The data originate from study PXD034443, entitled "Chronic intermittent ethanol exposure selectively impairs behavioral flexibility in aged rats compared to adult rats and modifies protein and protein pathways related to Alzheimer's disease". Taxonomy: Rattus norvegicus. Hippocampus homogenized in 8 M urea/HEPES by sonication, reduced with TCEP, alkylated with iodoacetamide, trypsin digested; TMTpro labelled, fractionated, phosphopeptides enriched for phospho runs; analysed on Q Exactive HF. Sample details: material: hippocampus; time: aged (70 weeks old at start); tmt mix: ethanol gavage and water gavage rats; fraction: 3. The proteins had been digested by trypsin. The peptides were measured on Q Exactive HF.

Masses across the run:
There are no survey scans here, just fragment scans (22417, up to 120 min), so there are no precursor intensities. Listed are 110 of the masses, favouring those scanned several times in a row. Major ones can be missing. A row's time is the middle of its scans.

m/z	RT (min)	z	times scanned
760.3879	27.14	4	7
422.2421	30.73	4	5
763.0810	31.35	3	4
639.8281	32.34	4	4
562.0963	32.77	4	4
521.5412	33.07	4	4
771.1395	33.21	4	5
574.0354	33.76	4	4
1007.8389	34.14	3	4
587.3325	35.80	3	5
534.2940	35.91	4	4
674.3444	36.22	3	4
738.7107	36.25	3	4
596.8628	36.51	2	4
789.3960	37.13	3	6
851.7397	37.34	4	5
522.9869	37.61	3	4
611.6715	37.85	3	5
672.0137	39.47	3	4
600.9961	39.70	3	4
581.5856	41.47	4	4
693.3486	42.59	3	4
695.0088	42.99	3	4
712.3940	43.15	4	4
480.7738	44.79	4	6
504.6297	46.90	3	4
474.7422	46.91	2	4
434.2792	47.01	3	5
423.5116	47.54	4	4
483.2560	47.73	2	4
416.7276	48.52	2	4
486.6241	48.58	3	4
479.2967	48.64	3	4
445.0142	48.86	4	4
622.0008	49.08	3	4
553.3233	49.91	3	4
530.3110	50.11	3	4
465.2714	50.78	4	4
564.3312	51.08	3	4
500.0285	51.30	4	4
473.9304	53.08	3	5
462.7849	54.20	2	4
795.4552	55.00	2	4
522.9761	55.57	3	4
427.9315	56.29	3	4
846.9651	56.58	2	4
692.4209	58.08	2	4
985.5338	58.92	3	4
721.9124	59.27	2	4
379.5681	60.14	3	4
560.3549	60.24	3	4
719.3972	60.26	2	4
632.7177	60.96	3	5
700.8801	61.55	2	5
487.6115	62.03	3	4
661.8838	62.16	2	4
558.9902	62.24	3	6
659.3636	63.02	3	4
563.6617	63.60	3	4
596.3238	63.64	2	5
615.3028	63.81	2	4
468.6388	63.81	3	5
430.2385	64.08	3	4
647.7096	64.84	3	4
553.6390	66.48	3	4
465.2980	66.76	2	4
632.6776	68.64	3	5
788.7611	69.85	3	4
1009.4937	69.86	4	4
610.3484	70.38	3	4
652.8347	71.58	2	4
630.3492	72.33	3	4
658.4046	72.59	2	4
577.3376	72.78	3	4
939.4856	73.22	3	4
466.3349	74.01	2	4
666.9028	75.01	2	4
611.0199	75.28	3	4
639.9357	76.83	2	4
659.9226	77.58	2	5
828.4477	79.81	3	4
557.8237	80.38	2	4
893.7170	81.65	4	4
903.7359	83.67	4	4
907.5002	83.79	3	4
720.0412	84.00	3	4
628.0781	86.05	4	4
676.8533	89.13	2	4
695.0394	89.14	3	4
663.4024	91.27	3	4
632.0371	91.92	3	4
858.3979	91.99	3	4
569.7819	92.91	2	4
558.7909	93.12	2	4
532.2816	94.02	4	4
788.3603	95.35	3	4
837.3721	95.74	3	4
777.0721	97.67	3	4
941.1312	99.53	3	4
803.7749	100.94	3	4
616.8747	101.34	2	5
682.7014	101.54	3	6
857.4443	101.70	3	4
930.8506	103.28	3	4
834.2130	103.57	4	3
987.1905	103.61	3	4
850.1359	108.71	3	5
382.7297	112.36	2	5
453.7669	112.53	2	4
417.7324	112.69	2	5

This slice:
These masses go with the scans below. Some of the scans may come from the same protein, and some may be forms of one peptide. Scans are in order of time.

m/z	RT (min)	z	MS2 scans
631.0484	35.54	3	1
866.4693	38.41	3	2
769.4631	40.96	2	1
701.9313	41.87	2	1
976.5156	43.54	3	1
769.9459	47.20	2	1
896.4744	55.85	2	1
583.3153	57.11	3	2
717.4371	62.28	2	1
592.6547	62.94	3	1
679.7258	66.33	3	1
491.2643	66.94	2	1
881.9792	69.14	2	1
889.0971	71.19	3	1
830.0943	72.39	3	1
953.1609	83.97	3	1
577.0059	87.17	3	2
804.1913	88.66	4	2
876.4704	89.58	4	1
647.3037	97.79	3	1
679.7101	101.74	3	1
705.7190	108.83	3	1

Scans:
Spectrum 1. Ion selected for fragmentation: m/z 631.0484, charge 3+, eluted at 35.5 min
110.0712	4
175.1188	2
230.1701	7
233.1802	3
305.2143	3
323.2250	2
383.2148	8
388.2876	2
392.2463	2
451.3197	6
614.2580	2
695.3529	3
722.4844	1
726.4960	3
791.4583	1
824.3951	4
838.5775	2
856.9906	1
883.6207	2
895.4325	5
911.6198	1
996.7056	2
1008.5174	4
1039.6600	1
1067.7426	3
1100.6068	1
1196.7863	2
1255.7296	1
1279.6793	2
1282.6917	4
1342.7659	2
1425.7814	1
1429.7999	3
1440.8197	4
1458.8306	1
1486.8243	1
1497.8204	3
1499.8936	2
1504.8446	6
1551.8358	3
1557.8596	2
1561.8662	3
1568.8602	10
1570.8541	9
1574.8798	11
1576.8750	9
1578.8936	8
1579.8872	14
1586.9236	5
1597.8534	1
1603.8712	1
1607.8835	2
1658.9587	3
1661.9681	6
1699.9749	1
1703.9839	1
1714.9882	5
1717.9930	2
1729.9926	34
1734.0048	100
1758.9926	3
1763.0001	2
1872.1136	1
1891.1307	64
Matches:
#1 (tmtpro)-SSSEEALK(tmtpro)K(tmtpro) 0.90
Protein: Anamorsin (Ciapin1, Q5XID1)
Assignments:
| m/z | ion |
|---|---|
| 1891.1307 | prec |
| 451.3197 | y1 |
| 895.4325 | b6 |
| 1440.8197 | b8 |
| 824.3951 | b5 |
| 1008.5174 | b7 |
| 305.2143 | intact tag |
| 1067.7426 | y4 |
| 695.3529 | b4 |
| 1499.8936 | y8 |
| 996.7056 | y3 |
| 392.2463 | b1 |
| 1196.7863 | y5 |
| 883.6207 | y2 |

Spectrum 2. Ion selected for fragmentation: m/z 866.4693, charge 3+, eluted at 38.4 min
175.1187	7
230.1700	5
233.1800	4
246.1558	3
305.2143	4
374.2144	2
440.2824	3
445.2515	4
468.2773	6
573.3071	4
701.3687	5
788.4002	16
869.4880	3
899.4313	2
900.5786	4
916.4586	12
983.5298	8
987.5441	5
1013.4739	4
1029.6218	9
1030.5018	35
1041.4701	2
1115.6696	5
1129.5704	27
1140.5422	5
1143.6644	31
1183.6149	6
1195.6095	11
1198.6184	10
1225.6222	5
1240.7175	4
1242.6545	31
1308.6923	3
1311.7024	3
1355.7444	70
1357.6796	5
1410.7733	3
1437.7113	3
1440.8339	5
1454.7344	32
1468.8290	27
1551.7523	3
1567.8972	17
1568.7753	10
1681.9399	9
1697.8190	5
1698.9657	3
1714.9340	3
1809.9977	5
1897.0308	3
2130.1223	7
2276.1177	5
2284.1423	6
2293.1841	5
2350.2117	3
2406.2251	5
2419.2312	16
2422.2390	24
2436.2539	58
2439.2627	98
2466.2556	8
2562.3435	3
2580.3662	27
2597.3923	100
Matches:
#1 (tmtpro)-YK(tmtpro)ENPDIVNQSQQAQAR 0.99
Protein: E3 ubiquitin-protein ligase ARIH2 (Arih2, A0A8I6A0Y1)
Assignments:
| m/z | ion |
|---|---|
| 2597.3923 | prec |
| 1355.7444 | b6 |
| 1030.5018 | y9 |
| 1454.7344 | y13 |
| 1143.6644 | b4 |
| 1242.6545 | y11 |
| 1468.8290 | b7 |
| 1129.5704 | y10 |
| 1567.8972 | b8 |
| 788.4002 | y7 |
| 916.4586 | y8 |
| 1568.7753 | y14 |
| 1029.6218 | b3 |
| 1681.9399 | b9 |
| 2130.1223 | y16 |
| 175.1187 | y1 |
| 468.2773 | b1 |
| 701.3687 | y6 |
| 1115.6696 | a4 |
| 1357.6796 | y12 |
| 1809.9977 | b10 |
| 1225.6222 | y11-NH3 |
| 1697.8190 | y15 |
| 1440.8339 | a7 |
| 445.2515 | y4 |
| 900.5786 | b2 |
| 573.3071 | y5 |
| 305.2143 | intact tag |
| 1013.4739 | y9-NH3 |
| 1240.7175 | b5 |
| 1437.7113 | y13-NH3 |
| 1897.0308 | b11 |
| 1551.7523 | y14-NH3 |
| 246.1558 | y2 |
| 440.2824 | a1 |
| 899.4313 | y8-NH3 |
| 374.2144 | y3 |

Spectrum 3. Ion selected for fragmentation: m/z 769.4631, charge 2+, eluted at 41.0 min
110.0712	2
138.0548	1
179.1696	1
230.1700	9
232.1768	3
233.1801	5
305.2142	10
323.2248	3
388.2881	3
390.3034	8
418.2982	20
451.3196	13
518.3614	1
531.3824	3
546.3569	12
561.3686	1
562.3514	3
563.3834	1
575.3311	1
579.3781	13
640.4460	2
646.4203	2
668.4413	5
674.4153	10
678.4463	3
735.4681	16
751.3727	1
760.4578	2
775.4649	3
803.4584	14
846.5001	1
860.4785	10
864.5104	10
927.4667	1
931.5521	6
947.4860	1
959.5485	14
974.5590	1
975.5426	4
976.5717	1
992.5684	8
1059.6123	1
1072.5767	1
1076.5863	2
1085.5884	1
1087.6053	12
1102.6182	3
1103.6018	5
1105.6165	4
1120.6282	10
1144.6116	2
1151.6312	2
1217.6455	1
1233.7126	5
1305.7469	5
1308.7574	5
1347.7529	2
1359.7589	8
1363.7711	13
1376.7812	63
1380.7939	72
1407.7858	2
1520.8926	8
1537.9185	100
Matches:
#1 (tmtpro)-LQQEGVQK(tmtpro) 0.99
Protein: Kinectin 1 (Ktn1, A0A8I6A4W2)
Assignments:
| m/z | ion |
|---|---|
| 1537.9185 | prec |
| 418.2982 | b1 |
| 735.4681 | y4 |
| 959.5485 | b6 |
| 803.4584 | b4 |
| 579.3781 | y2 |
| 451.3196 | y1 |
| 546.3569 | b2 |
| 1087.6053 | b7 |
| 305.2142 | intact tag |
| 860.4785 | b5 |
| 674.4153 | b3 |
| 1120.6282 | y7 |
| 864.5104 | y5 |
| 992.5684 | y6 |
| 390.3034 | a1 |
| 931.5521 | a6 |
| 1103.6018 | y7-NH3 |
| 975.5426 | y6-NH3 |
| 562.3514 | y2-NH3 |
| 678.4463 | y3 |
| 775.4649 | a4 |
| 1102.6182 | y7-H2O |
| 646.4203 | a3 |
| 760.4578 | prec-H2O++ |
| 846.5001 | y5-H2O |
| 518.3614 | a2 |
| 1059.6123 | a7 |
| 974.5590 | y6-H2O |
| 561.3686 | y2-H2O |

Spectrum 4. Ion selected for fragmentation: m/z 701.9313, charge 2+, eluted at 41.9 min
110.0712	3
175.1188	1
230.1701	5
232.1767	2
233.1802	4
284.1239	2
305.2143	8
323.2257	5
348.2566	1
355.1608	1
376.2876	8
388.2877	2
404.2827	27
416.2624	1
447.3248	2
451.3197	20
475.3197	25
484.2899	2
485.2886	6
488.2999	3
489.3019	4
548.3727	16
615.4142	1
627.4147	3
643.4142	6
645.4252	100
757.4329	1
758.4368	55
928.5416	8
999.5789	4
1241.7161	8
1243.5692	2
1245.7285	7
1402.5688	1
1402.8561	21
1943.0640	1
Matches:
#1 (tmtpro)-VAPADPPK(tmtpro) 0.99
Protein: Inverted formin 2 (Inf2, A0ABK0LVR6)
Assignments:
| m/z | ion |
|---|---|
| 645.4252 | y3 |
| 758.4368 | b5 |
| 404.2827 | b1 |
| 475.3197 | b2 |
| 1402.8561 | prec |
| 451.3197 | y1 |
| 548.3727 | y2 |
| 376.2876 | a1 |
| 928.5416 | y6 |
| 305.2143 | intact tag |
| 643.4142 | b4 |
| 999.5789 | y7 |
| 627.4147 | y3-H2O |
| 284.1239 | int PAD |
| 447.3248 | a2 |
| 355.1608 | int APAD |
| 615.4142 | a4 |

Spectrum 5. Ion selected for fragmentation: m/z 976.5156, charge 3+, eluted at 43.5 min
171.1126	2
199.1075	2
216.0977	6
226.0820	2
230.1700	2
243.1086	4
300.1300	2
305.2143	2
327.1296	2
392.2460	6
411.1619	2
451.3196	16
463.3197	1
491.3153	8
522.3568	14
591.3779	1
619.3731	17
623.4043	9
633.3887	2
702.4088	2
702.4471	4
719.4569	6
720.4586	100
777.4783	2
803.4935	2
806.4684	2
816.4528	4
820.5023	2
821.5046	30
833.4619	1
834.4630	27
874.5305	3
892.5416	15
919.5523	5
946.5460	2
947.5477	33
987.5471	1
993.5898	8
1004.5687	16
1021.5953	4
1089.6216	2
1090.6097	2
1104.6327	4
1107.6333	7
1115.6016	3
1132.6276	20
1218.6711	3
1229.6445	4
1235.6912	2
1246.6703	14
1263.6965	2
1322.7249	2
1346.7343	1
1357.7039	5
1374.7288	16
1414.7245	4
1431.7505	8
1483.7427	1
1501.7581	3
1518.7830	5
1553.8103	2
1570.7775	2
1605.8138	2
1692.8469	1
Matches:
#1 (tmtpro)-SVQTNLGQNQGSSSQNTATPTAK(tmtpro) 0.99
Protein: Inverted formin 2 (Inf2, A0ABK0LVR6)
Assignments:
| m/z | ion |
|---|---|
| 720.4586 | y4 |
| 947.5477 | b6 |
| 821.5046 | y5 |
| 834.4630 | b5 |
| 1132.6276 | b8 |
| 619.3731 | b3 |
| 1004.5687 | b7 |
| 1374.7288 | b10 |
| 451.3196 | y1 |
| 892.5416 | y6 |
| 522.3568 | y2 |
| 1246.6703 | b9 |
| 623.4043 | y3 |
| 491.3153 | b2 |
| 1431.7505 | b11 |
| 993.5898 | y7 |
| 1107.6333 | y8 |
| 392.2460 | b1 |
| 216.0977 | int TN |
| 919.5523 | a6 |
| 1518.7830 | b12 |
| 1357.7039 | b10-NH3 |
| 1229.6445 | b9-NH3 |
| 1414.7245 | b11-NH3 |
| 702.4471 | y4-H2O |
| 1104.6327 | a8 |
| 243.1086 | int QN |
| 816.4528 | b5-H2O |
| 874.5305 | y6-H2O |
| 1115.6016 | b8-NH3 |
| 1218.6711 | y9-NH3 |
| 1501.7581 | b12-NH3 |
| 305.2143 | intact tag |
| 803.4935 | y5-H2O |
| 806.4684 | a5 |
| 1322.7249 | y10 |
| 702.4088 | b4-H2O |
| 1605.8138 | b13 |
| 171.1126 | int LG |
| 1090.6097 | y8-NH3 |
| 1235.6912 | y9 |
| 1089.6216 | y8-H2O |
| 199.1075 | int TP |
| 1553.8103 | y13 |
| 300.1300 | int GQN |
| 591.3779 | a3 |
| 1346.7343 | a10 |
| 987.5471 | b7-NH3 |
| 463.3197 | a2 |
| 1692.8469 | b14 |

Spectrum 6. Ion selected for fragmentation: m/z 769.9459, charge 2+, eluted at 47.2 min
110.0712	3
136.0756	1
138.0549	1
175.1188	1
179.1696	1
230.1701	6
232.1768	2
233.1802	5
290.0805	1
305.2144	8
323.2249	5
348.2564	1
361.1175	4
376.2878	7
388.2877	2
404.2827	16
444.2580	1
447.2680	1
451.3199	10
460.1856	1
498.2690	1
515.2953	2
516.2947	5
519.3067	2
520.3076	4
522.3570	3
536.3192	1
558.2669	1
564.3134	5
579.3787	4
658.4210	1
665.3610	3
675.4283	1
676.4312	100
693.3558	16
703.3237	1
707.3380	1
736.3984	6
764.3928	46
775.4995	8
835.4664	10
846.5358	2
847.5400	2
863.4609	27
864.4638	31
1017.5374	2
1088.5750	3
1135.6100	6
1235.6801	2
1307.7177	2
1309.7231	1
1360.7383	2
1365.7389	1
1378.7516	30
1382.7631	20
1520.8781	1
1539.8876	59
Matches:
#1 (tmtpro)-VC(cam)EAVPGAK(tmtpro) 0.99
Protein: SHC-transforming protein 3 (Shc3, O70143) (or a close relative)
Assignments:
| m/z | ion |
|---|---|
| 676.4312 | y4 |
| 764.3928 | b4 |
| 863.4609 | b5 |
| 404.2827 | b1 |
| 693.3558 | b3 |
| 835.4664 | a5 |
| 451.3199 | y1 |
| 775.4995 | y5 |
| 305.2144 | intact tag |
| 376.2878 | a1 |
| 1135.6100 | y8 |
| 736.3984 | a4 |
| 564.3134 | b2 |
| 579.3787 | y3 |
| 361.1175 | int C(cam)EA |
| 522.3570 | y2 |
| 665.3610 | a3 |
| 1088.5750 | b8 |
| 1017.5374 | b7 |
| 846.5358 | y6 |
| 460.1856 | int C(cam)EAV |
| 290.0805 | int C(cam)E |
| 658.4210 | y4-H2O |
| 536.3192 | a2 |

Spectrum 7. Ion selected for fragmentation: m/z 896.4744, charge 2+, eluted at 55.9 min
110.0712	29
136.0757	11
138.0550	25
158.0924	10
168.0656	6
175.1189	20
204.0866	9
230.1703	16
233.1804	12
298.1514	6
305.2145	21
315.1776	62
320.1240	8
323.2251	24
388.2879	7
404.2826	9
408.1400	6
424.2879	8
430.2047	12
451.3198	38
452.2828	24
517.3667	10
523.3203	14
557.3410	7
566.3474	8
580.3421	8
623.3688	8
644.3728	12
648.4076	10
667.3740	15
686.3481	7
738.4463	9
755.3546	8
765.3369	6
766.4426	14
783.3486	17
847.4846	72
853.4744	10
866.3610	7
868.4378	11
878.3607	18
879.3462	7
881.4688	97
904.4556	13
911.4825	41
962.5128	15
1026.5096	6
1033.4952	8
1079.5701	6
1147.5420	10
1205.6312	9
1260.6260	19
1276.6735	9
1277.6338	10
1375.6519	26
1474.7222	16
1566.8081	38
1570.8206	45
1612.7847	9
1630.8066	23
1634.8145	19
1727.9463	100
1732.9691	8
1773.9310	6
Matches:
#1 (tmtpro)-FAGSVDPTM(ox)DK(tmtpro) 0.99
Protein: Argininosuccinate lyase (Asl, P20673)
Assignments:
| m/z | ion |
|---|---|
| 881.4688 | b6 |
| 847.4846 | y5-CH4SO |
| 911.4825 | y5 |
| 451.3198 | y1 |
| 452.2828 | b1 |
| 305.2145 | intact tag |
| 962.5128 | y6-CH4SO |
| 667.3740 | b4 |
| 523.3203 | b2 |
| 766.4426 | b5 |
| 853.4744 | a6 |
| 1277.6338 | b10-CH4SO |
| 738.4463 | a5 |
| 1205.6312 | y9-CH4SO |
| 1276.6735 | y10-CH4SO |
| 424.2879 | a1 |
| 566.3474 | y2 |
| 580.3421 | b3 |
| 1079.5701 | b8 |
| 1026.5096 | y6 |

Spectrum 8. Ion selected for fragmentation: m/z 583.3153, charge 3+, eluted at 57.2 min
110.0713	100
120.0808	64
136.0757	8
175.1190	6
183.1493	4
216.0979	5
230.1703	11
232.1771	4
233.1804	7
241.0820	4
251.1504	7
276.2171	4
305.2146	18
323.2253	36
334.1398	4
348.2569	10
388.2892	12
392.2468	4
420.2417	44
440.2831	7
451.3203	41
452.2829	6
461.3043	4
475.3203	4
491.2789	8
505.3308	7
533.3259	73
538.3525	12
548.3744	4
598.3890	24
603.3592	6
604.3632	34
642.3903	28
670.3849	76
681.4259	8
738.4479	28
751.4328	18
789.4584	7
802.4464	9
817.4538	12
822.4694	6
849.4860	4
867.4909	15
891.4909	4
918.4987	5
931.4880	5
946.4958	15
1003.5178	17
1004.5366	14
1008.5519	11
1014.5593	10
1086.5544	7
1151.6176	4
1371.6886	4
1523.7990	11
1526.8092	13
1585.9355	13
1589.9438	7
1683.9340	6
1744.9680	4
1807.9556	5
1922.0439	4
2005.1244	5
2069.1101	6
Matches:
#1 (tmtpro)-DLHFEGM(ox)FK(tmtpro) 0.99
Protein: ER membrane protein complex subunit 3 (Emc3, Q5U2V8)
Assignments:
| m/z | ion |
|---|---|
| 110.0713 | immonium H |
| 670.3849 | b3 |
| 533.3259 | b2 |
| 120.0808 | immonium F |
| 420.2417 | b1 |
| 451.3203 | y1 |
| 642.3903 | a3 |
| 738.4479 | y4-CH4SO |
| 598.3890 | y2 |
| 305.2146 | intact tag |
| 1003.5178 | b6 |
| 867.4909 | y5-CH4SO |
| 946.4958 | b5 |
| 817.4538 | b4 |
| 1014.5593 | y6-CH4SO |
| 802.4464 | y4 |
| 681.4259 | y3-CH4SO |
| 789.4584 | a4 |
| 1086.5544 | b7-CH4SO |
| 505.3308 | a2 |
| 251.1504 | int LH |
| 918.4987 | a5 |
| 931.4880 | y5 |
| 1151.6176 | y7-CH4SO |
| 334.1398 | int FEG |
| 392.2468 | a1 |

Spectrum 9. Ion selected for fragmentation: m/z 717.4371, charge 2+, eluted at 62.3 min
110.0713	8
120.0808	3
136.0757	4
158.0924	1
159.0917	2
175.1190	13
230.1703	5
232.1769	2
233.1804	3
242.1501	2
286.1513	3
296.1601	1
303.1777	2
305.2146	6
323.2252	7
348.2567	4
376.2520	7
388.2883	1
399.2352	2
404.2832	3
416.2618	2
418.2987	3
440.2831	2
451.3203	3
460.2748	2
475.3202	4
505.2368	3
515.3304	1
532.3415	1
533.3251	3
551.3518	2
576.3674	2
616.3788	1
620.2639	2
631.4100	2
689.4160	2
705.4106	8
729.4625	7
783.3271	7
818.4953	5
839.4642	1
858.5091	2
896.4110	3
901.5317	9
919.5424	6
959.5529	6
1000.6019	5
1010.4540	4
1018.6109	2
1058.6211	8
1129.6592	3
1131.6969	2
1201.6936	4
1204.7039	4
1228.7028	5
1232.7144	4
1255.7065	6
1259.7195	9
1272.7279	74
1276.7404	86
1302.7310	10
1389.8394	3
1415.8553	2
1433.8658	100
Matches:
#1 (tmtpro)-AVTELTVIQR 0.99
Protein: Transmembrane protein 132E (Tmem132e, A0A096MJF9)
Assignments:
| m/z | ion |
|---|---|
| 1433.8658 | prec |
| 175.1190 | y1 |
| 901.5317 | b6-H2O |
| 705.4106 | b4 |
| 1058.6211 | y9 |
| 376.2520 | b1 |
| 729.4625 | y6 |
| 919.5424 | b6 |
| 959.5529 | y8 |
| 305.2146 | intact tag |
| 818.4953 | b5 |
| 1000.6019 | b7-H2O |
| 475.3202 | b2 |
| 348.2567 | a1 |
| 286.1513 | y2-NH3 |
| 1018.6109 | b7 |
| 576.3674 | b3 |
| 858.5091 | y7 |
| 399.2352 | y3-NH3 |
| 303.1777 | y2 |
| 1131.6969 | b8 |
| 416.2618 | y3 |
| 616.3788 | y5 |
| 158.0924 | y1-NH3 |
| 515.3304 | y4 |

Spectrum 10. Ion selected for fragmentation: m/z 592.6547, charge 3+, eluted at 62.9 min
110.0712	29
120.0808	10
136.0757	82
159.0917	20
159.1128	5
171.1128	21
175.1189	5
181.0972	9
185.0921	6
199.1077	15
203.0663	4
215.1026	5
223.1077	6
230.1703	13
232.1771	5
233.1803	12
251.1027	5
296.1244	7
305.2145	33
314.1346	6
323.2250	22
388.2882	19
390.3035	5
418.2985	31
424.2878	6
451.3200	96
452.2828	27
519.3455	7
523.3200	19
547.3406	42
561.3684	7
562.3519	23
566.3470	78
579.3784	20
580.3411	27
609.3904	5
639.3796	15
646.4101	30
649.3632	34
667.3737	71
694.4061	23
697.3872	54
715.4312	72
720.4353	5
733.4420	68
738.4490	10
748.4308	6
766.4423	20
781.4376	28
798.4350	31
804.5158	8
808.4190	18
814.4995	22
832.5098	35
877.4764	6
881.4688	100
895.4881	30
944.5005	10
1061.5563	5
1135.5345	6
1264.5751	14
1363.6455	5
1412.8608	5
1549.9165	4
Against scan 7, the neutral mass is about 15.99 Da lighter. Shared peaks include that scan's b1, b2, b3, b4, b5, b6, y1 and y2. Shifted by that mass: scan 7's y5 to 895.4881.
Matches:
#1 (tmtpro)-FAGSVDPTMDK(tmtpro) 0.99
Protein: Argininosuccinate lyase (Asl, P20673)
Assignments:
| m/z | ion |
|---|---|
| 881.4688 | b6 |
| 451.3200 | y1 |
| 566.3470 | y2 |
| 667.3737 | b4 |
| 697.3872 | y3 |
| 649.3632 | b4-H2O |
| 305.2145 | intact tag |
| 798.4350 | y4 |
| 895.4881 | y5 |
| 580.3411 | b3 |
| 452.2828 | b1 |
| 171.1128 | int PT-CO |
| 766.4423 | b5 |
| 523.3200 | b2 |
| 199.1077 | int PT |
| 639.3796 | a4 |
| 738.4490 | a5 |
| 120.0808 | immonium F |
| 181.0972 | int PT-H2O |
| 296.1244 | int DPT-H2O |
| 748.4308 | b5-H2O |
| 424.2878 | a1 |
| 877.4764 | y5-H2O |
| 314.1346 | int DPT |
| 215.1026 | int VD |
| 1061.5563 | b8-H2O |

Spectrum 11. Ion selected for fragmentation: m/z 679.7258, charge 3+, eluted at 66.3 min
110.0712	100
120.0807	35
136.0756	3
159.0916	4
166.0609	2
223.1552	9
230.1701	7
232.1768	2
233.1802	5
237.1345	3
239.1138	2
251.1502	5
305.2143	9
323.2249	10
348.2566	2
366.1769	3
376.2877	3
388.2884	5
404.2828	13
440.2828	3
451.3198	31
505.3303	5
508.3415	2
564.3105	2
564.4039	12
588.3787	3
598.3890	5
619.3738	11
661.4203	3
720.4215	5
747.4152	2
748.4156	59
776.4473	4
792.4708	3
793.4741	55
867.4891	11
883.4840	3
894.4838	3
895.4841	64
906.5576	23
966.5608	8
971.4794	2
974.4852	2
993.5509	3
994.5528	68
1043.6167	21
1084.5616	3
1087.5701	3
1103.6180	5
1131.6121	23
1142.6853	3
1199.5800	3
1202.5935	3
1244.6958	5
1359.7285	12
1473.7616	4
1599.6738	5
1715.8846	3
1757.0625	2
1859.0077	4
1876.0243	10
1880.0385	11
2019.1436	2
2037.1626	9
Matches:
#1 (tmtpro)-VTNEFVHIN(deam)NLK(tmtpro) 0.80
#2 (tmtpro)-VTNEFVHINN(deam)LK(tmtpro) 0.20
The fragments leave the site open.
Protein: Serine/threonine-protein phosphatase 6 catalytic subunit (Ppp6c, Q64620)
Assignments, taking the likeliest candidate:
| m/z | ion |
|---|---|
| 110.0712 | immonium H |
| 994.5528 | b6 |
| 895.4841 | b5 |
| 748.4156 | b4 |
| 793.4741 | y4 |
| 120.0807 | immonium F |
| 451.3198 | y1 |
| 1131.6121 | b7 |
| 906.5576 | y5 |
| 1043.6167 | y6 |
| 404.2828 | b1 |
| 564.4039 | y2 |
| 1359.7285 | b9 |
| 619.3738 | b3 |
| 867.4891 | a5 |
| 305.2143 | intact tag |
| 223.1552 | int HI-CO |
| 2037.1626 | prec |
| 966.5608 | a6 |
| 1103.6180 | a7 |
| 251.1502 | int HI |
| 505.3303 | b2 |
| 1244.6958 | b8 |
| 720.4215 | a4 |
| 1473.7616 | b10 |
| 776.4473 | y4-NH3 |
| 366.1769 | int HIN(deam) |
| 376.2877 | a1 |
| 237.1345 | int VH |
| 1142.6853 | y7 |
| 661.4203 | y3-NH3 |

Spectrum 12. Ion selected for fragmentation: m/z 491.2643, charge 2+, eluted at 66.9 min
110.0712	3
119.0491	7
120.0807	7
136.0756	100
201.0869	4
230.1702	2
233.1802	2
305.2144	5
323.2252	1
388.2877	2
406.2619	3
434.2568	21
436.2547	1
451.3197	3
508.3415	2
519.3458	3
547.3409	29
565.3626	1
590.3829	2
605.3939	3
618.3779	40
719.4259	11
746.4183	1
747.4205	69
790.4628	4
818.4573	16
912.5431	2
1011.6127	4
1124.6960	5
Matches: no reliable match

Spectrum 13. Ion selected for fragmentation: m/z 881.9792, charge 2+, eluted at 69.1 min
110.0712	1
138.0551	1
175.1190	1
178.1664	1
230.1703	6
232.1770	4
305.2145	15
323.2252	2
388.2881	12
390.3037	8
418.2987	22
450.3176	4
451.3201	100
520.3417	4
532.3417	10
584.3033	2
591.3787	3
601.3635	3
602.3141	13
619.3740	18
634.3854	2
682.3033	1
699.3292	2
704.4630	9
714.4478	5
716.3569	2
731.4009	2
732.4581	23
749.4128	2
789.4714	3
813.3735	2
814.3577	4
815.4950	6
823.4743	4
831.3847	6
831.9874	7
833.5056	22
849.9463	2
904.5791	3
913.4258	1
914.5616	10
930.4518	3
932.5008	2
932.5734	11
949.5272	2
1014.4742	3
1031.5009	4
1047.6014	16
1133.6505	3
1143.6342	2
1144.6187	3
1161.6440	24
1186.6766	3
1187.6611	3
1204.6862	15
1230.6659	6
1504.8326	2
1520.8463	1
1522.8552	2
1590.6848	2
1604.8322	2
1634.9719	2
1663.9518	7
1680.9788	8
Matches:
#1 (tmtpro)-INSITVDNC(triox)K(tmtpro) 0.90
Protein: Adenylyl cyclase-associated protein 1 (Cap1, Q08163)
Assignments:
| m/z | ion |
|---|---|
| 451.3201 | y1 |
| 1161.6440 | b8 |
| 732.4581 | b4 |
| 418.2987 | b1 |
| 833.5056 | b5 |
| 619.3740 | b3 |
| 1047.6014 | b7 |
| 305.2145 | intact tag |
| 602.3141 | y2 |
| 932.5734 | b6 |
| 532.3417 | b2 |
| 914.5616 | b6-H2O |
| 704.4630 | a4 |
| 390.3037 | a1 |
| 815.4950 | b5-H2O |
| 831.3847 | y4 |
| 714.4478 | b4-H2O |
| 814.3577 | y4-NH3 |
| 1031.5009 | y6 |
| 1014.4742 | y6-NH3 |
| 1133.6505 | a8 |
| 1144.6187 | b8-NH3 |
| 591.3787 | a3 |
| 601.3635 | b3-H2O |
| 904.5791 | a6 |
| 930.4518 | y5 |
| 584.3033 | y2-H2O |
| 716.3569 | y3 |
| 699.3292 | y3-NH3 |
| 1143.6342 | b8-H2O |
| 813.3735 | y4-H2O |
| 913.4258 | y5-NH3 |

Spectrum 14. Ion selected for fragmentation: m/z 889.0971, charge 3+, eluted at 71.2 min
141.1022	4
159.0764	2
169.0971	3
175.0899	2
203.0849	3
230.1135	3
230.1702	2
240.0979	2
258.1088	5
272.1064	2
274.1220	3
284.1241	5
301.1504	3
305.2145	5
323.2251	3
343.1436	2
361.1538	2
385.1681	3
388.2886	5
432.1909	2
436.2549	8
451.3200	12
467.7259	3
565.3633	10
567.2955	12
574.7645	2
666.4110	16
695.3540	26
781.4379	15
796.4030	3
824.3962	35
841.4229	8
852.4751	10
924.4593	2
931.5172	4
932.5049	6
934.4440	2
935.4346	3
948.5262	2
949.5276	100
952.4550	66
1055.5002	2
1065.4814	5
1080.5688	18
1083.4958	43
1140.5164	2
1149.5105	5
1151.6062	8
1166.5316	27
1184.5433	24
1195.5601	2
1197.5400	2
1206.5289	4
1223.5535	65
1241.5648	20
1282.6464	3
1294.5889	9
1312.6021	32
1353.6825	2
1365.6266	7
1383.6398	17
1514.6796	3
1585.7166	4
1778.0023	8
Matches:
#1 (tmtpro)-MMQEQMTGAAMAMPADTNK(tmtpro) 0.99
Protein: ER membrane protein complex subunit 3 (Emc3, Q5U2V8)
Assignments:
| m/z | ion |
|---|---|
| 949.5276 | y6 |
| 952.4550 | b5 |
| 1223.5535 | b8-H2O |
| 1083.4958 | b6 |
| 824.3962 | b4 |
| 1312.6021 | b9 |
| 1166.5316 | b7-H2O |
| 695.3540 | b3 |
| 1184.5433 | b7 |
| 1241.5648 | b8 |
| 1080.5688 | y7 |
| 1383.6398 | b10 |
| 666.4110 | y3 |
| 781.4379 | y4 |
| 567.2955 | b2 |
| 451.3200 | y1 |
| 565.3633 | y2 |
| 852.4751 | y5 |
| 1294.5889 | b9-H2O |
| 1151.6062 | y8 |
| 436.2549 | b1 |
| 1365.6266 | b10-H2O |
| 932.5049 | y6-NH3 |
| 284.1241 | int PAD |
| 305.2145 | intact tag |
| 1065.4814 | b6-H2O |
| 258.1088 | int QE |
| 141.1022 | int PA-CO |
| 1585.7166 | b12 |
| 931.5172 | y6-H2O |
| 1514.6796 | b11 |
| 1282.6464 | y9 |
| 230.1135 | int TGA |
| 169.0971 | int PA |
| 203.0849 | int AM |
| 301.1504 | int TGAA |
| 935.4346 | b5-NH3 |
| 274.1220 | int AAM |
| 796.4030 | a4 |
| 343.1436 | int QMT-H2O |
| 240.0979 | int QE-H2O |
| 924.4593 | a5 |
| 159.0764 | int TG |
| 175.0899 | int AM-CO |
| 361.1538 | int QMT |
| 1055.5002 | a6 |
| 934.4440 | b5-H2O |
| 1353.6825 | y10 |

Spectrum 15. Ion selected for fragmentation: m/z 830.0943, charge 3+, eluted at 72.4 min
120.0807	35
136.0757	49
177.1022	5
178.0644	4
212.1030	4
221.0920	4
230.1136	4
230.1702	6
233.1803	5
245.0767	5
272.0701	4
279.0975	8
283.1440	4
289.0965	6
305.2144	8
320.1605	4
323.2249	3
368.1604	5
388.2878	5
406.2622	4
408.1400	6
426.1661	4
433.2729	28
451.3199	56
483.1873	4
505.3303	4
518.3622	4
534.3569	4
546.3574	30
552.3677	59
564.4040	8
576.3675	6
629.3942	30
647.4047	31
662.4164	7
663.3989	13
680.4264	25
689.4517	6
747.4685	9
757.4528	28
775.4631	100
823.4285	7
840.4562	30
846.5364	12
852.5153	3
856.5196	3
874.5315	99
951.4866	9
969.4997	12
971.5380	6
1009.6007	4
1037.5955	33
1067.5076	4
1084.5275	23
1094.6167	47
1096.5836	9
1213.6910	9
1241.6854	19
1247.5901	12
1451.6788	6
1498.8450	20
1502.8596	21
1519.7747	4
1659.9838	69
Matches:
#1 (tmtpro)-QITQVYGFYDEC(cam)QTK(tmtpro) 0.99
Protein: Serine/threonine-protein phosphatase 6 catalytic subunit (Ppp6c, Q64620)
Assignments:
| m/z | ion |
|---|---|
| 775.4631 | b4 |
| 874.5315 | b5 |
| 552.3677 | y2 |
| 451.3199 | y1 |
| 136.0757 | immonium Y |
| 1094.6167 | b7 |
| 120.0807 | immonium F |
| 1037.5955 | b6 |
| 647.4047 | b3 |
| 629.3942 | b3-H2O |
| 840.4562 | y4 |
| 546.3574 | b2 |
| 757.4528 | b4-H2O |
| 433.2729 | b1 |
| 680.4264 | y3 |
| 1084.5275 | y6 |
| 1241.6854 | b8 |
| 663.3989 | y3-NH3 |
| 1247.5901 | y7 |
| 969.4997 | y5 |
| 846.5364 | a5 |
| 1213.6910 | a8 |
| 747.4685 | a4 |
| 951.4866 | y5-H2O |
| 305.2144 | intact tag |
| 279.0975 | int YD |
| 662.4164 | y3-H2O |
| 823.4285 | y4-NH3 |
| 289.0965 | int C(cam)Q |
| 1451.6788 | y9 |
| 408.1400 | int YDE |
| 368.1604 | int YGF |
| 245.0767 | int DE |
| 426.1661 | int FYD |
| 1519.7747 | b10 |
| 212.1030 | int TQ-H2O |
| 518.3622 | a2 |
| 1009.6007 | a6 |
| 534.3569 | y2-H2O |
| 221.0920 | int YG |
| 483.1873 | int GFYD |
| 230.1136 | int TQ |
| 1067.5076 | y6-NH3 |
| 320.1605 | int VYG |
| 856.5196 | b5-H2O |

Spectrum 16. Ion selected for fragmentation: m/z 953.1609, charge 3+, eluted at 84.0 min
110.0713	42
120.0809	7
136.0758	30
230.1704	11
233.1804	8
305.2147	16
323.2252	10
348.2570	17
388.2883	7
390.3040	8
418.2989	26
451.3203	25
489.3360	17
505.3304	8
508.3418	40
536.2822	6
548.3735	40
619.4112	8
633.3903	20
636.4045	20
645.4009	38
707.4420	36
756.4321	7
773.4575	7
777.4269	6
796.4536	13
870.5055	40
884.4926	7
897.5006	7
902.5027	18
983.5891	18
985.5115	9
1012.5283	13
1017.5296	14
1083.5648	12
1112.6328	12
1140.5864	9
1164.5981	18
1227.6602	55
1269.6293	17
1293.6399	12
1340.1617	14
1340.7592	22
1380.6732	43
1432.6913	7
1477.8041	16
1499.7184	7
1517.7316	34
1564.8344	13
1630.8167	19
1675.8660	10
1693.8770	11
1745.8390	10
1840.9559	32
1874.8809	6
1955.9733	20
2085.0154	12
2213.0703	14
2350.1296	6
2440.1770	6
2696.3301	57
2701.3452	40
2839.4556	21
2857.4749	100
Matches:
#1 (tmtpro)-LAFAYLEDLHSEFDEQHGK(tmtpro) 0.99
Protein: Vesicle-trafficking protein SEC22b (Sec22b, Q4KM74)
Assignments:
| m/z | ion |
|---|---|
| 2857.4749 | prec |
| 1227.6602 | b8 |
| 1380.6732 | y9 |
| 110.0713 | immonium H |
| 870.5055 | b5 |
| 508.3418 | y2 |
| 645.4009 | y3 |
| 707.4420 | b4 |
| 1517.7316 | y10 |
| 1840.9559 | b13 |
| 136.0758 | immonium Y |
| 418.2989 | b1 |
| 451.3203 | y1 |
| 636.4045 | b3 |
| 1955.9733 | b14 |
| 1630.8167 | y11 |
| 902.5027 | y5 |
| 983.5891 | b6 |
| 1164.5981 | y7 |
| 489.3360 | b2 |
| 1477.8041 | b10 |
| 305.2147 | intact tag |
| 2213.0703 | b16 |
| 1017.5296 | y6 |
| 1564.8344 | b11 |
| 1293.6399 | y8 |
| 2085.0154 | b15 |
| 1112.6328 | b7 |
| 1693.8770 | b12 |
| 1745.8390 | y12 |
| 1675.8660 | b12-H2O |
| 390.3040 | a1 |
| 773.4575 | y4 |
| 120.0809 | immonium F |
| 756.4321 | y4-NH3 |
| 884.4926 | y5-H2O |
| 1499.7184 | y10-H2O |
| 1874.8809 | y13 |
| 2350.1296 | b17 |
| 2440.1770 | y18 |

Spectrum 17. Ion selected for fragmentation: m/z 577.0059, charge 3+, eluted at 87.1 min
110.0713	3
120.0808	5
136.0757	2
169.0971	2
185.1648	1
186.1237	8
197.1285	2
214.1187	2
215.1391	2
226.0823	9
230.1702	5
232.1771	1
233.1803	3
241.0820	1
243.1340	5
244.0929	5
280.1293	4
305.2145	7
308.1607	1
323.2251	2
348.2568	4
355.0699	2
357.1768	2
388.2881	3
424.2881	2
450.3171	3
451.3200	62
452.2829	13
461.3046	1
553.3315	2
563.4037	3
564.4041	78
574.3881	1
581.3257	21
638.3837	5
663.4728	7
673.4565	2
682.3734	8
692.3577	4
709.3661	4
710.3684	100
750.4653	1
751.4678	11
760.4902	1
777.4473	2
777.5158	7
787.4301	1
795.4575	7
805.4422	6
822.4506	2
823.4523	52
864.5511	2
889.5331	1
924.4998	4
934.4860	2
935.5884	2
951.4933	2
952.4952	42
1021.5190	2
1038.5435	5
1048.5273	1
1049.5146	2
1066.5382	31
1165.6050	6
Matches:
#1 (tmtpro)-FEELENVLK(tmtpro) 0.99
Protein: Kinectin 1 (Ktn1, A0A8I6A4W2)
Assignments:
| m/z | ion |
|---|---|
| 710.3684 | b3 |
| 564.4041 | y2 |
| 451.3200 | y1 |
| 823.4523 | b4 |
| 952.4952 | b5 |
| 1066.5382 | b6 |
| 581.3257 | b2 |
| 452.2829 | b1 |
| 226.0823 | int EN-H2O |
| 682.3734 | a3 |
| 186.1237 | int NV-CO |
| 663.4728 | y3 |
| 305.2145 | intact tag |
| 777.5158 | y4 |
| 795.4575 | a4 |
| 1165.6050 | b7 |
| 805.4422 | b4-H2O |
| 120.0808 | immonium F |
| 244.0929 | int EN |
| 243.1340 | int EL |
| 1038.5435 | a6 |
| 692.3577 | b3-H2O |
| 924.4998 | a5 |
| 214.1187 | int NV |
| 934.4860 | b5-H2O |
| 215.1391 | int EL-CO |
| 424.2881 | a1 |
| 1049.5146 | b6-NH3 |
| 357.1768 | int LEN |
| 553.3315 | a2 |
| 889.5331 | y5-NH3 |
| 760.4902 | y4-NH3 |
| 1048.5273 | b6-H2O |

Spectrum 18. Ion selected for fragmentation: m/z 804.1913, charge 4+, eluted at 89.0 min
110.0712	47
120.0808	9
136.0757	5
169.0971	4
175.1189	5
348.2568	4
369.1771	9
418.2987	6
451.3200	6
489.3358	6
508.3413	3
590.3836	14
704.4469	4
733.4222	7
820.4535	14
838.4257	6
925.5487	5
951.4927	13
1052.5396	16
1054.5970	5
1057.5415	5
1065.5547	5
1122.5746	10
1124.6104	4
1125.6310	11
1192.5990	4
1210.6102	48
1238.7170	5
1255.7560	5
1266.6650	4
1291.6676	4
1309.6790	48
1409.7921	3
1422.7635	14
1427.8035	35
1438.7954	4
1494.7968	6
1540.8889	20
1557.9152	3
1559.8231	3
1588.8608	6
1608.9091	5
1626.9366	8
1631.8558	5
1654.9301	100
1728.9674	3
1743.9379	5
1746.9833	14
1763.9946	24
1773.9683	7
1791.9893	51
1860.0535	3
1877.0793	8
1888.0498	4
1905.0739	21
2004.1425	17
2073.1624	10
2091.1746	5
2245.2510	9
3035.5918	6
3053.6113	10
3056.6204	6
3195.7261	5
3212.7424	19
Matches: no reliable match

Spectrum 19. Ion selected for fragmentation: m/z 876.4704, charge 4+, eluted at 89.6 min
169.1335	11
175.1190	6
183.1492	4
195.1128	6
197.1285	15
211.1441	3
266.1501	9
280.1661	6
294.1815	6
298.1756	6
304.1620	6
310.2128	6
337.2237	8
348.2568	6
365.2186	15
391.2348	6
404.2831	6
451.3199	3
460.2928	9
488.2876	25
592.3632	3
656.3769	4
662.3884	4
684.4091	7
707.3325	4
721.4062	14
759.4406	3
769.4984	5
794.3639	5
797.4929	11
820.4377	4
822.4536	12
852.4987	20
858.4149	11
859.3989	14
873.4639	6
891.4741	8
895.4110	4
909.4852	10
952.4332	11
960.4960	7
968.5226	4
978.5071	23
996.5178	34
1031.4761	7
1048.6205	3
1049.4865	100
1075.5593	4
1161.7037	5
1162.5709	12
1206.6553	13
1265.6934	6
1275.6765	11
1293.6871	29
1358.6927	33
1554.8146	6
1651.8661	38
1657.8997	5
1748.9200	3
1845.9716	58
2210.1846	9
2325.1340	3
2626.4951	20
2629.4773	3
Matches:
#1 (tmtpro)-VSTETSSPLSPPAVPPPPVPVLPGTSSSQTER 0.99
Protein: Ras and Rab interactor 1 (Rin1, P97680)
Assignments:
| m/z | ion |
|---|---|
| 1049.4865 | y10 |
| 1845.9716 | y18 |
| 1651.8661 | y16 |
| 996.5178 | b7 |
| 1358.6927 | y13 |
| 1293.6871 | b10 |
| 488.2876 | int PPPPV |
| 978.5071 | b7-H2O |
| 197.1285 | int VP |
| 365.2186 | int PPAV |
| 721.4062 | b4 |
| 1206.6553 | b9 |
| 822.4536 | b5 |
| 1162.5709 | y11 |
| 169.1335 | int VP-CO |
| 1275.6765 | b10-H2O |
| 952.4332 | y9 |
| 909.4852 | b6 |
| 266.1501 | int PPA |
| 2210.1846 | y22 |
| 891.4741 | b6-H2O |
| 1031.4761 | y10-H2O |
| 280.1661 | int SPL-H2O |
| 294.1815 | int VPP |
| 391.2348 | int VPPP |
| 304.1620 | y2 |
| 1554.8146 | y15 |
| 298.1756 | int SPL |
| 404.2831 | b1 |
| 310.2128 | int PVL |
| 1265.6934 | a10 |
| 195.1128 | int PP |
| 175.1190 | y1 |
| 1657.8997 | b14 |
| 794.3639 | y7 |
| 895.4110 | y8 |
| 183.1492 | int PL-CO |
| 968.5226 | a7 |
| 707.3325 | y6 |
| 1075.5593 | b8-H2O |
| 1748.9200 | y17 |
| 211.1441 | int PL |
| 592.3632 | b3 |

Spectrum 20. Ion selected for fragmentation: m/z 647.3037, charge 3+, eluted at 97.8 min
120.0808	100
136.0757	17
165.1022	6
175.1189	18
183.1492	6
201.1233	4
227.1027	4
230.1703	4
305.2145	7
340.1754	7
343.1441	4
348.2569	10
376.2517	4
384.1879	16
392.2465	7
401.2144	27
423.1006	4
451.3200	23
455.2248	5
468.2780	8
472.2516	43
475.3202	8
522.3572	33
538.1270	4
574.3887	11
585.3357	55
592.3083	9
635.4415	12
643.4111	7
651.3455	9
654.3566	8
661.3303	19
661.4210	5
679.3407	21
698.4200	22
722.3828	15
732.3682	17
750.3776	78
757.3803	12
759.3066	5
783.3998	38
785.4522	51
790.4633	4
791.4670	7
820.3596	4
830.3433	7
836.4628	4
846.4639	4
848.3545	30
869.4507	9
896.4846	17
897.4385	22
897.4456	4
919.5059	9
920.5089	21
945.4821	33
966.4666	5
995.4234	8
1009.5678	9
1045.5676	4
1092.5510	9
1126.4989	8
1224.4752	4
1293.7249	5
Matches:
#1 (tmtpro)-SMS(ph)SAFC(cam)SLLAPER 0.85
Protein: Ras and Rab interactor 1 (Rin1, P97680)
Assignments:
| m/z | ion |
|---|---|
| 120.0808 | immonium F |
| 750.3776 | b5-H3PO4 |
| 585.3357 | y5 |
| 785.4522 | y7 |
| 472.2516 | y4 |
| 945.4821 | y8 |
| 848.3545 | b5 |
| 401.2144 | y3 |
| 698.4200 | y6 |
| 679.3407 | b4-H3PO4 |
| 175.1189 | y1 |
| 384.1879 | y3-NH3 |
| 592.3083 | b3-H3PO4 |
| 1092.5510 | y9 |
| 995.4234 | b6 |
| 830.3433 | b5-H2O |
| 305.2145 | intact tag |
| 392.2465 | b1 |
| 455.2248 | y4-NH3 |
| 759.3066 | b4-H2O |
| 227.1027 | int PE |
| 897.4456 | b6-H3PO4 |
| 1224.4752 | b8-H2O |
| 820.3596 | a5 |
| 201.1233 | int SL |

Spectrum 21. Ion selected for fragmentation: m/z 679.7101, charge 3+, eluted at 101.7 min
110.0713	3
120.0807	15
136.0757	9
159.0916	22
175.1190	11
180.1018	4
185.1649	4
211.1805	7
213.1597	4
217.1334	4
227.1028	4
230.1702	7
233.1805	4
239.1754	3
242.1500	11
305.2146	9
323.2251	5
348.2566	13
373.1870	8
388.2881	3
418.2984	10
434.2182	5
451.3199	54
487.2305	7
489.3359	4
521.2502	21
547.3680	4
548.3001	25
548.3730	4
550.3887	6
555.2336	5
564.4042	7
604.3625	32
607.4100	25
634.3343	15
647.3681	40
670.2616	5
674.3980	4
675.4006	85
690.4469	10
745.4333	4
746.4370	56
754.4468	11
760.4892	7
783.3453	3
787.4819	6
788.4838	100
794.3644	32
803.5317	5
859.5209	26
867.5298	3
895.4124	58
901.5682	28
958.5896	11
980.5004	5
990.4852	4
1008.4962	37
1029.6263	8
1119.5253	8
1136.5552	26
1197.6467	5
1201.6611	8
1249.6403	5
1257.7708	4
Matches:
#1 (tmtpro)-IADALLQLTC(cam)ISC(cam)VR 0.99
Protein: Inverted formin 2 (Inf2, A0ABK0LVR6)
Assignments:
| m/z | ion |
|---|---|
| 788.4838 | b5 |
| 675.4006 | b4 |
| 895.4124 | y7 |
| 1008.4962 | y8 |
| 794.3644 | y6 |
| 604.3625 | b3 |
| 901.5682 | b6 |
| 1136.5552 | y9 |
| 521.2502 | y4 |
| 634.3343 | y5 |
| 175.1190 | y1 |
| 242.1500 | int LQ |
| 418.2984 | b1 |
| 305.2146 | intact tag |
| 1119.5253 | y9-NH3 |
| 1029.6263 | b7 |
| 760.4892 | a5 |
| 434.2182 | y3 |
| 1249.6403 | y10 |
| 990.4852 | y8-H2O |
| 489.3359 | b2 |

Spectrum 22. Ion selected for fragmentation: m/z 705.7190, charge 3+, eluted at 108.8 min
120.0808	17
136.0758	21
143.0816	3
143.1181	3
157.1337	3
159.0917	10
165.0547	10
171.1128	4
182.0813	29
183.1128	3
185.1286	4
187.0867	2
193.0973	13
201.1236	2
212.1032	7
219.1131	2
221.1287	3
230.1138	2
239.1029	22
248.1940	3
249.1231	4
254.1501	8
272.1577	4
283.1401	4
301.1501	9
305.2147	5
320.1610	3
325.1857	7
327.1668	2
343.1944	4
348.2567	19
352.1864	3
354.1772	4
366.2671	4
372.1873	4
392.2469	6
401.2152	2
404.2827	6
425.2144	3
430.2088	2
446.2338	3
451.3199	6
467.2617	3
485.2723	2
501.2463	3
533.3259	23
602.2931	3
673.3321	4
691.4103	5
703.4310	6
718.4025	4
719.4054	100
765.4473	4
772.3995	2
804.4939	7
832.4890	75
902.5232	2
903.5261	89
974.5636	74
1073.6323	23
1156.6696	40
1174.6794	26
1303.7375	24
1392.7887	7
Matches:
#1 (tmtpro)-VEWIAAVTFAAGTAALGY 0.99
Protein: CDGSH iron-sulfur domain-containing protein 1 (Cisd1, B0K020)
Assignments:
| m/z | ion |
|---|---|
| 719.4054 | b3 |
| 903.5261 | b5 |
| 832.4890 | b4 |
| 974.5636 | b6 |
| 1156.6696 | b8-H2O |
| 182.0813 | y1 |
| 1174.6794 | b8 |
| 1303.7375 | b9-H2O |
| 533.3259 | b2 |
| 1073.6323 | b7 |
| 239.1029 | y2 |
| 136.0758 | immonium Y |
| 120.0808 | immonium F |
| 159.0917 | immonium W |
| 301.1501 | int AAGT |
| 804.4939 | a4 |
| 212.1032 | int AGT-H2O |
| 1392.7887 | b10 |
| 404.2827 | b1 |
| 691.4103 | a3 |
| 305.2147 | intact tag |
| 171.1128 | int AV |
| 185.1286 | int IA |
| 249.1231 | int TF |
| 157.1337 | int IA-CO |
| 320.1610 | int TFA |
| 183.1128 | int VT-H2O |
| 221.1287 | int TF-CO |
| 352.1864 | y3 |
| 143.0816 | int AA |
| 143.1181 | int AV-CO |
| 219.1131 | int FA |
| 230.1138 | int AGT |
| 201.1236 | int VT |

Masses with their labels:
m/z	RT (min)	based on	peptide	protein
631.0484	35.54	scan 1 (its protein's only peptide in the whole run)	(tmtpro)-SSSEEALK(tmtpro)K(tmtpro)	Ciapin1 (rests on one peptide)
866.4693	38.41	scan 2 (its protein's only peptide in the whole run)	(tmtpro)-YK(tmtpro)ENPDIVNQSQQAQAR	Arih2 (rests on one peptide)
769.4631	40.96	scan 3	(tmtpro)-LQQEGVQK(tmtpro)	Ktn1
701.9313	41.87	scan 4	(tmtpro)-VAPADPPK(tmtpro)	Inf2
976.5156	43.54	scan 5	(tmtpro)-SVQTNLGQNQGSSSQNTATPTAK(tmtpro)	Inf2
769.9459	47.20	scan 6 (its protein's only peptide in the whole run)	(tmtpro)-VC(cam)EAVPGAK(tmtpro)	Shc3 (or a close relative) (rests on one peptide)
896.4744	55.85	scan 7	(tmtpro)-FAGSVDPTM(ox)DK(tmtpro)	Asl
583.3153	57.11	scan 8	(tmtpro)-DLHFEGM(ox)FK(tmtpro)	Emc3
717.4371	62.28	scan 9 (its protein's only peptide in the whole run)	(tmtpro)-AVTELTVIQR	Tmem132e (rests on one peptide)
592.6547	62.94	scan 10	(tmtpro)-FAGSVDPTMDK(tmtpro)	Asl
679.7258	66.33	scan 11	(tmtpro)-VTNEFVHIN(deam)NLK(tmtpro) (site uncertain)	Ppp6c
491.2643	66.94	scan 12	unassigned	-
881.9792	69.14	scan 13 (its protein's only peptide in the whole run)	(tmtpro)-INSITVDNC(triox)K(tmtpro)	Cap1 (rests on one peptide)
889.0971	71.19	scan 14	(tmtpro)-MMQEQMTGAAMAMPADTNK(tmtpro)	Emc3
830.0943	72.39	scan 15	(tmtpro)-QITQVYGFYDEC(cam)QTK(tmtpro)	Ppp6c
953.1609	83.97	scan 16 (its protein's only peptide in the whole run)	(tmtpro)-LAFAYLEDLHSEFDEQHGK(tmtpro)	Sec22b (rests on one peptide)
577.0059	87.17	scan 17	(tmtpro)-FEELENVLK(tmtpro)	Ktn1
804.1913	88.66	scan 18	unassigned	-
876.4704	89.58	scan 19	(tmtpro)-VSTETSSPLSPPAVPPPPVPVLPGTSSSQTER	Rin1
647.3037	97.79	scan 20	(tmtpro)-SMS(ph)SAFC(cam)SLLAPER	Rin1
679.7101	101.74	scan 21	(tmtpro)-IADALLQLTC(cam)ISC(cam)VR	Inf2
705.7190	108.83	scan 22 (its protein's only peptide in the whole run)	(tmtpro)-VEWIAAVTFAAGTAALGY	Cisd1 (rests on one peptide)

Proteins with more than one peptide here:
- Scans 3 and 17: 2 peptides of Kinectin 1 (Ktn1, A0A8I6A4W2). These scans cover residues 471-478 and 903-911 of its 1325 residues.
- Scans 4, 5 and 21: 3 peptides of Inverted formin 2 (Inf2, A0ABK0LVR6). These scans cover residues 117-131, 384-406 and 1049-1056 of its 1286 residues.
- Scans 8 and 14: 2 peptides of ER membrane protein complex subunit 3 (Emc3, Q5U2V8). These scans cover residues 198-216 and 245-253 of its 261 residues.
- Scans 11 and 15: 2 peptides of Serine/threonine-protein phosphatase 6 catalytic subunit (Ppp6c, Q64620). These scans cover residues 118-132 and 220-231 of its 305 residues.
- Scans 19 and 20: 2 peptides of Ras and Rab interactor 1 (Rin1, P97680). These scans cover residues 248-279 and 349-362 of its 774 residues.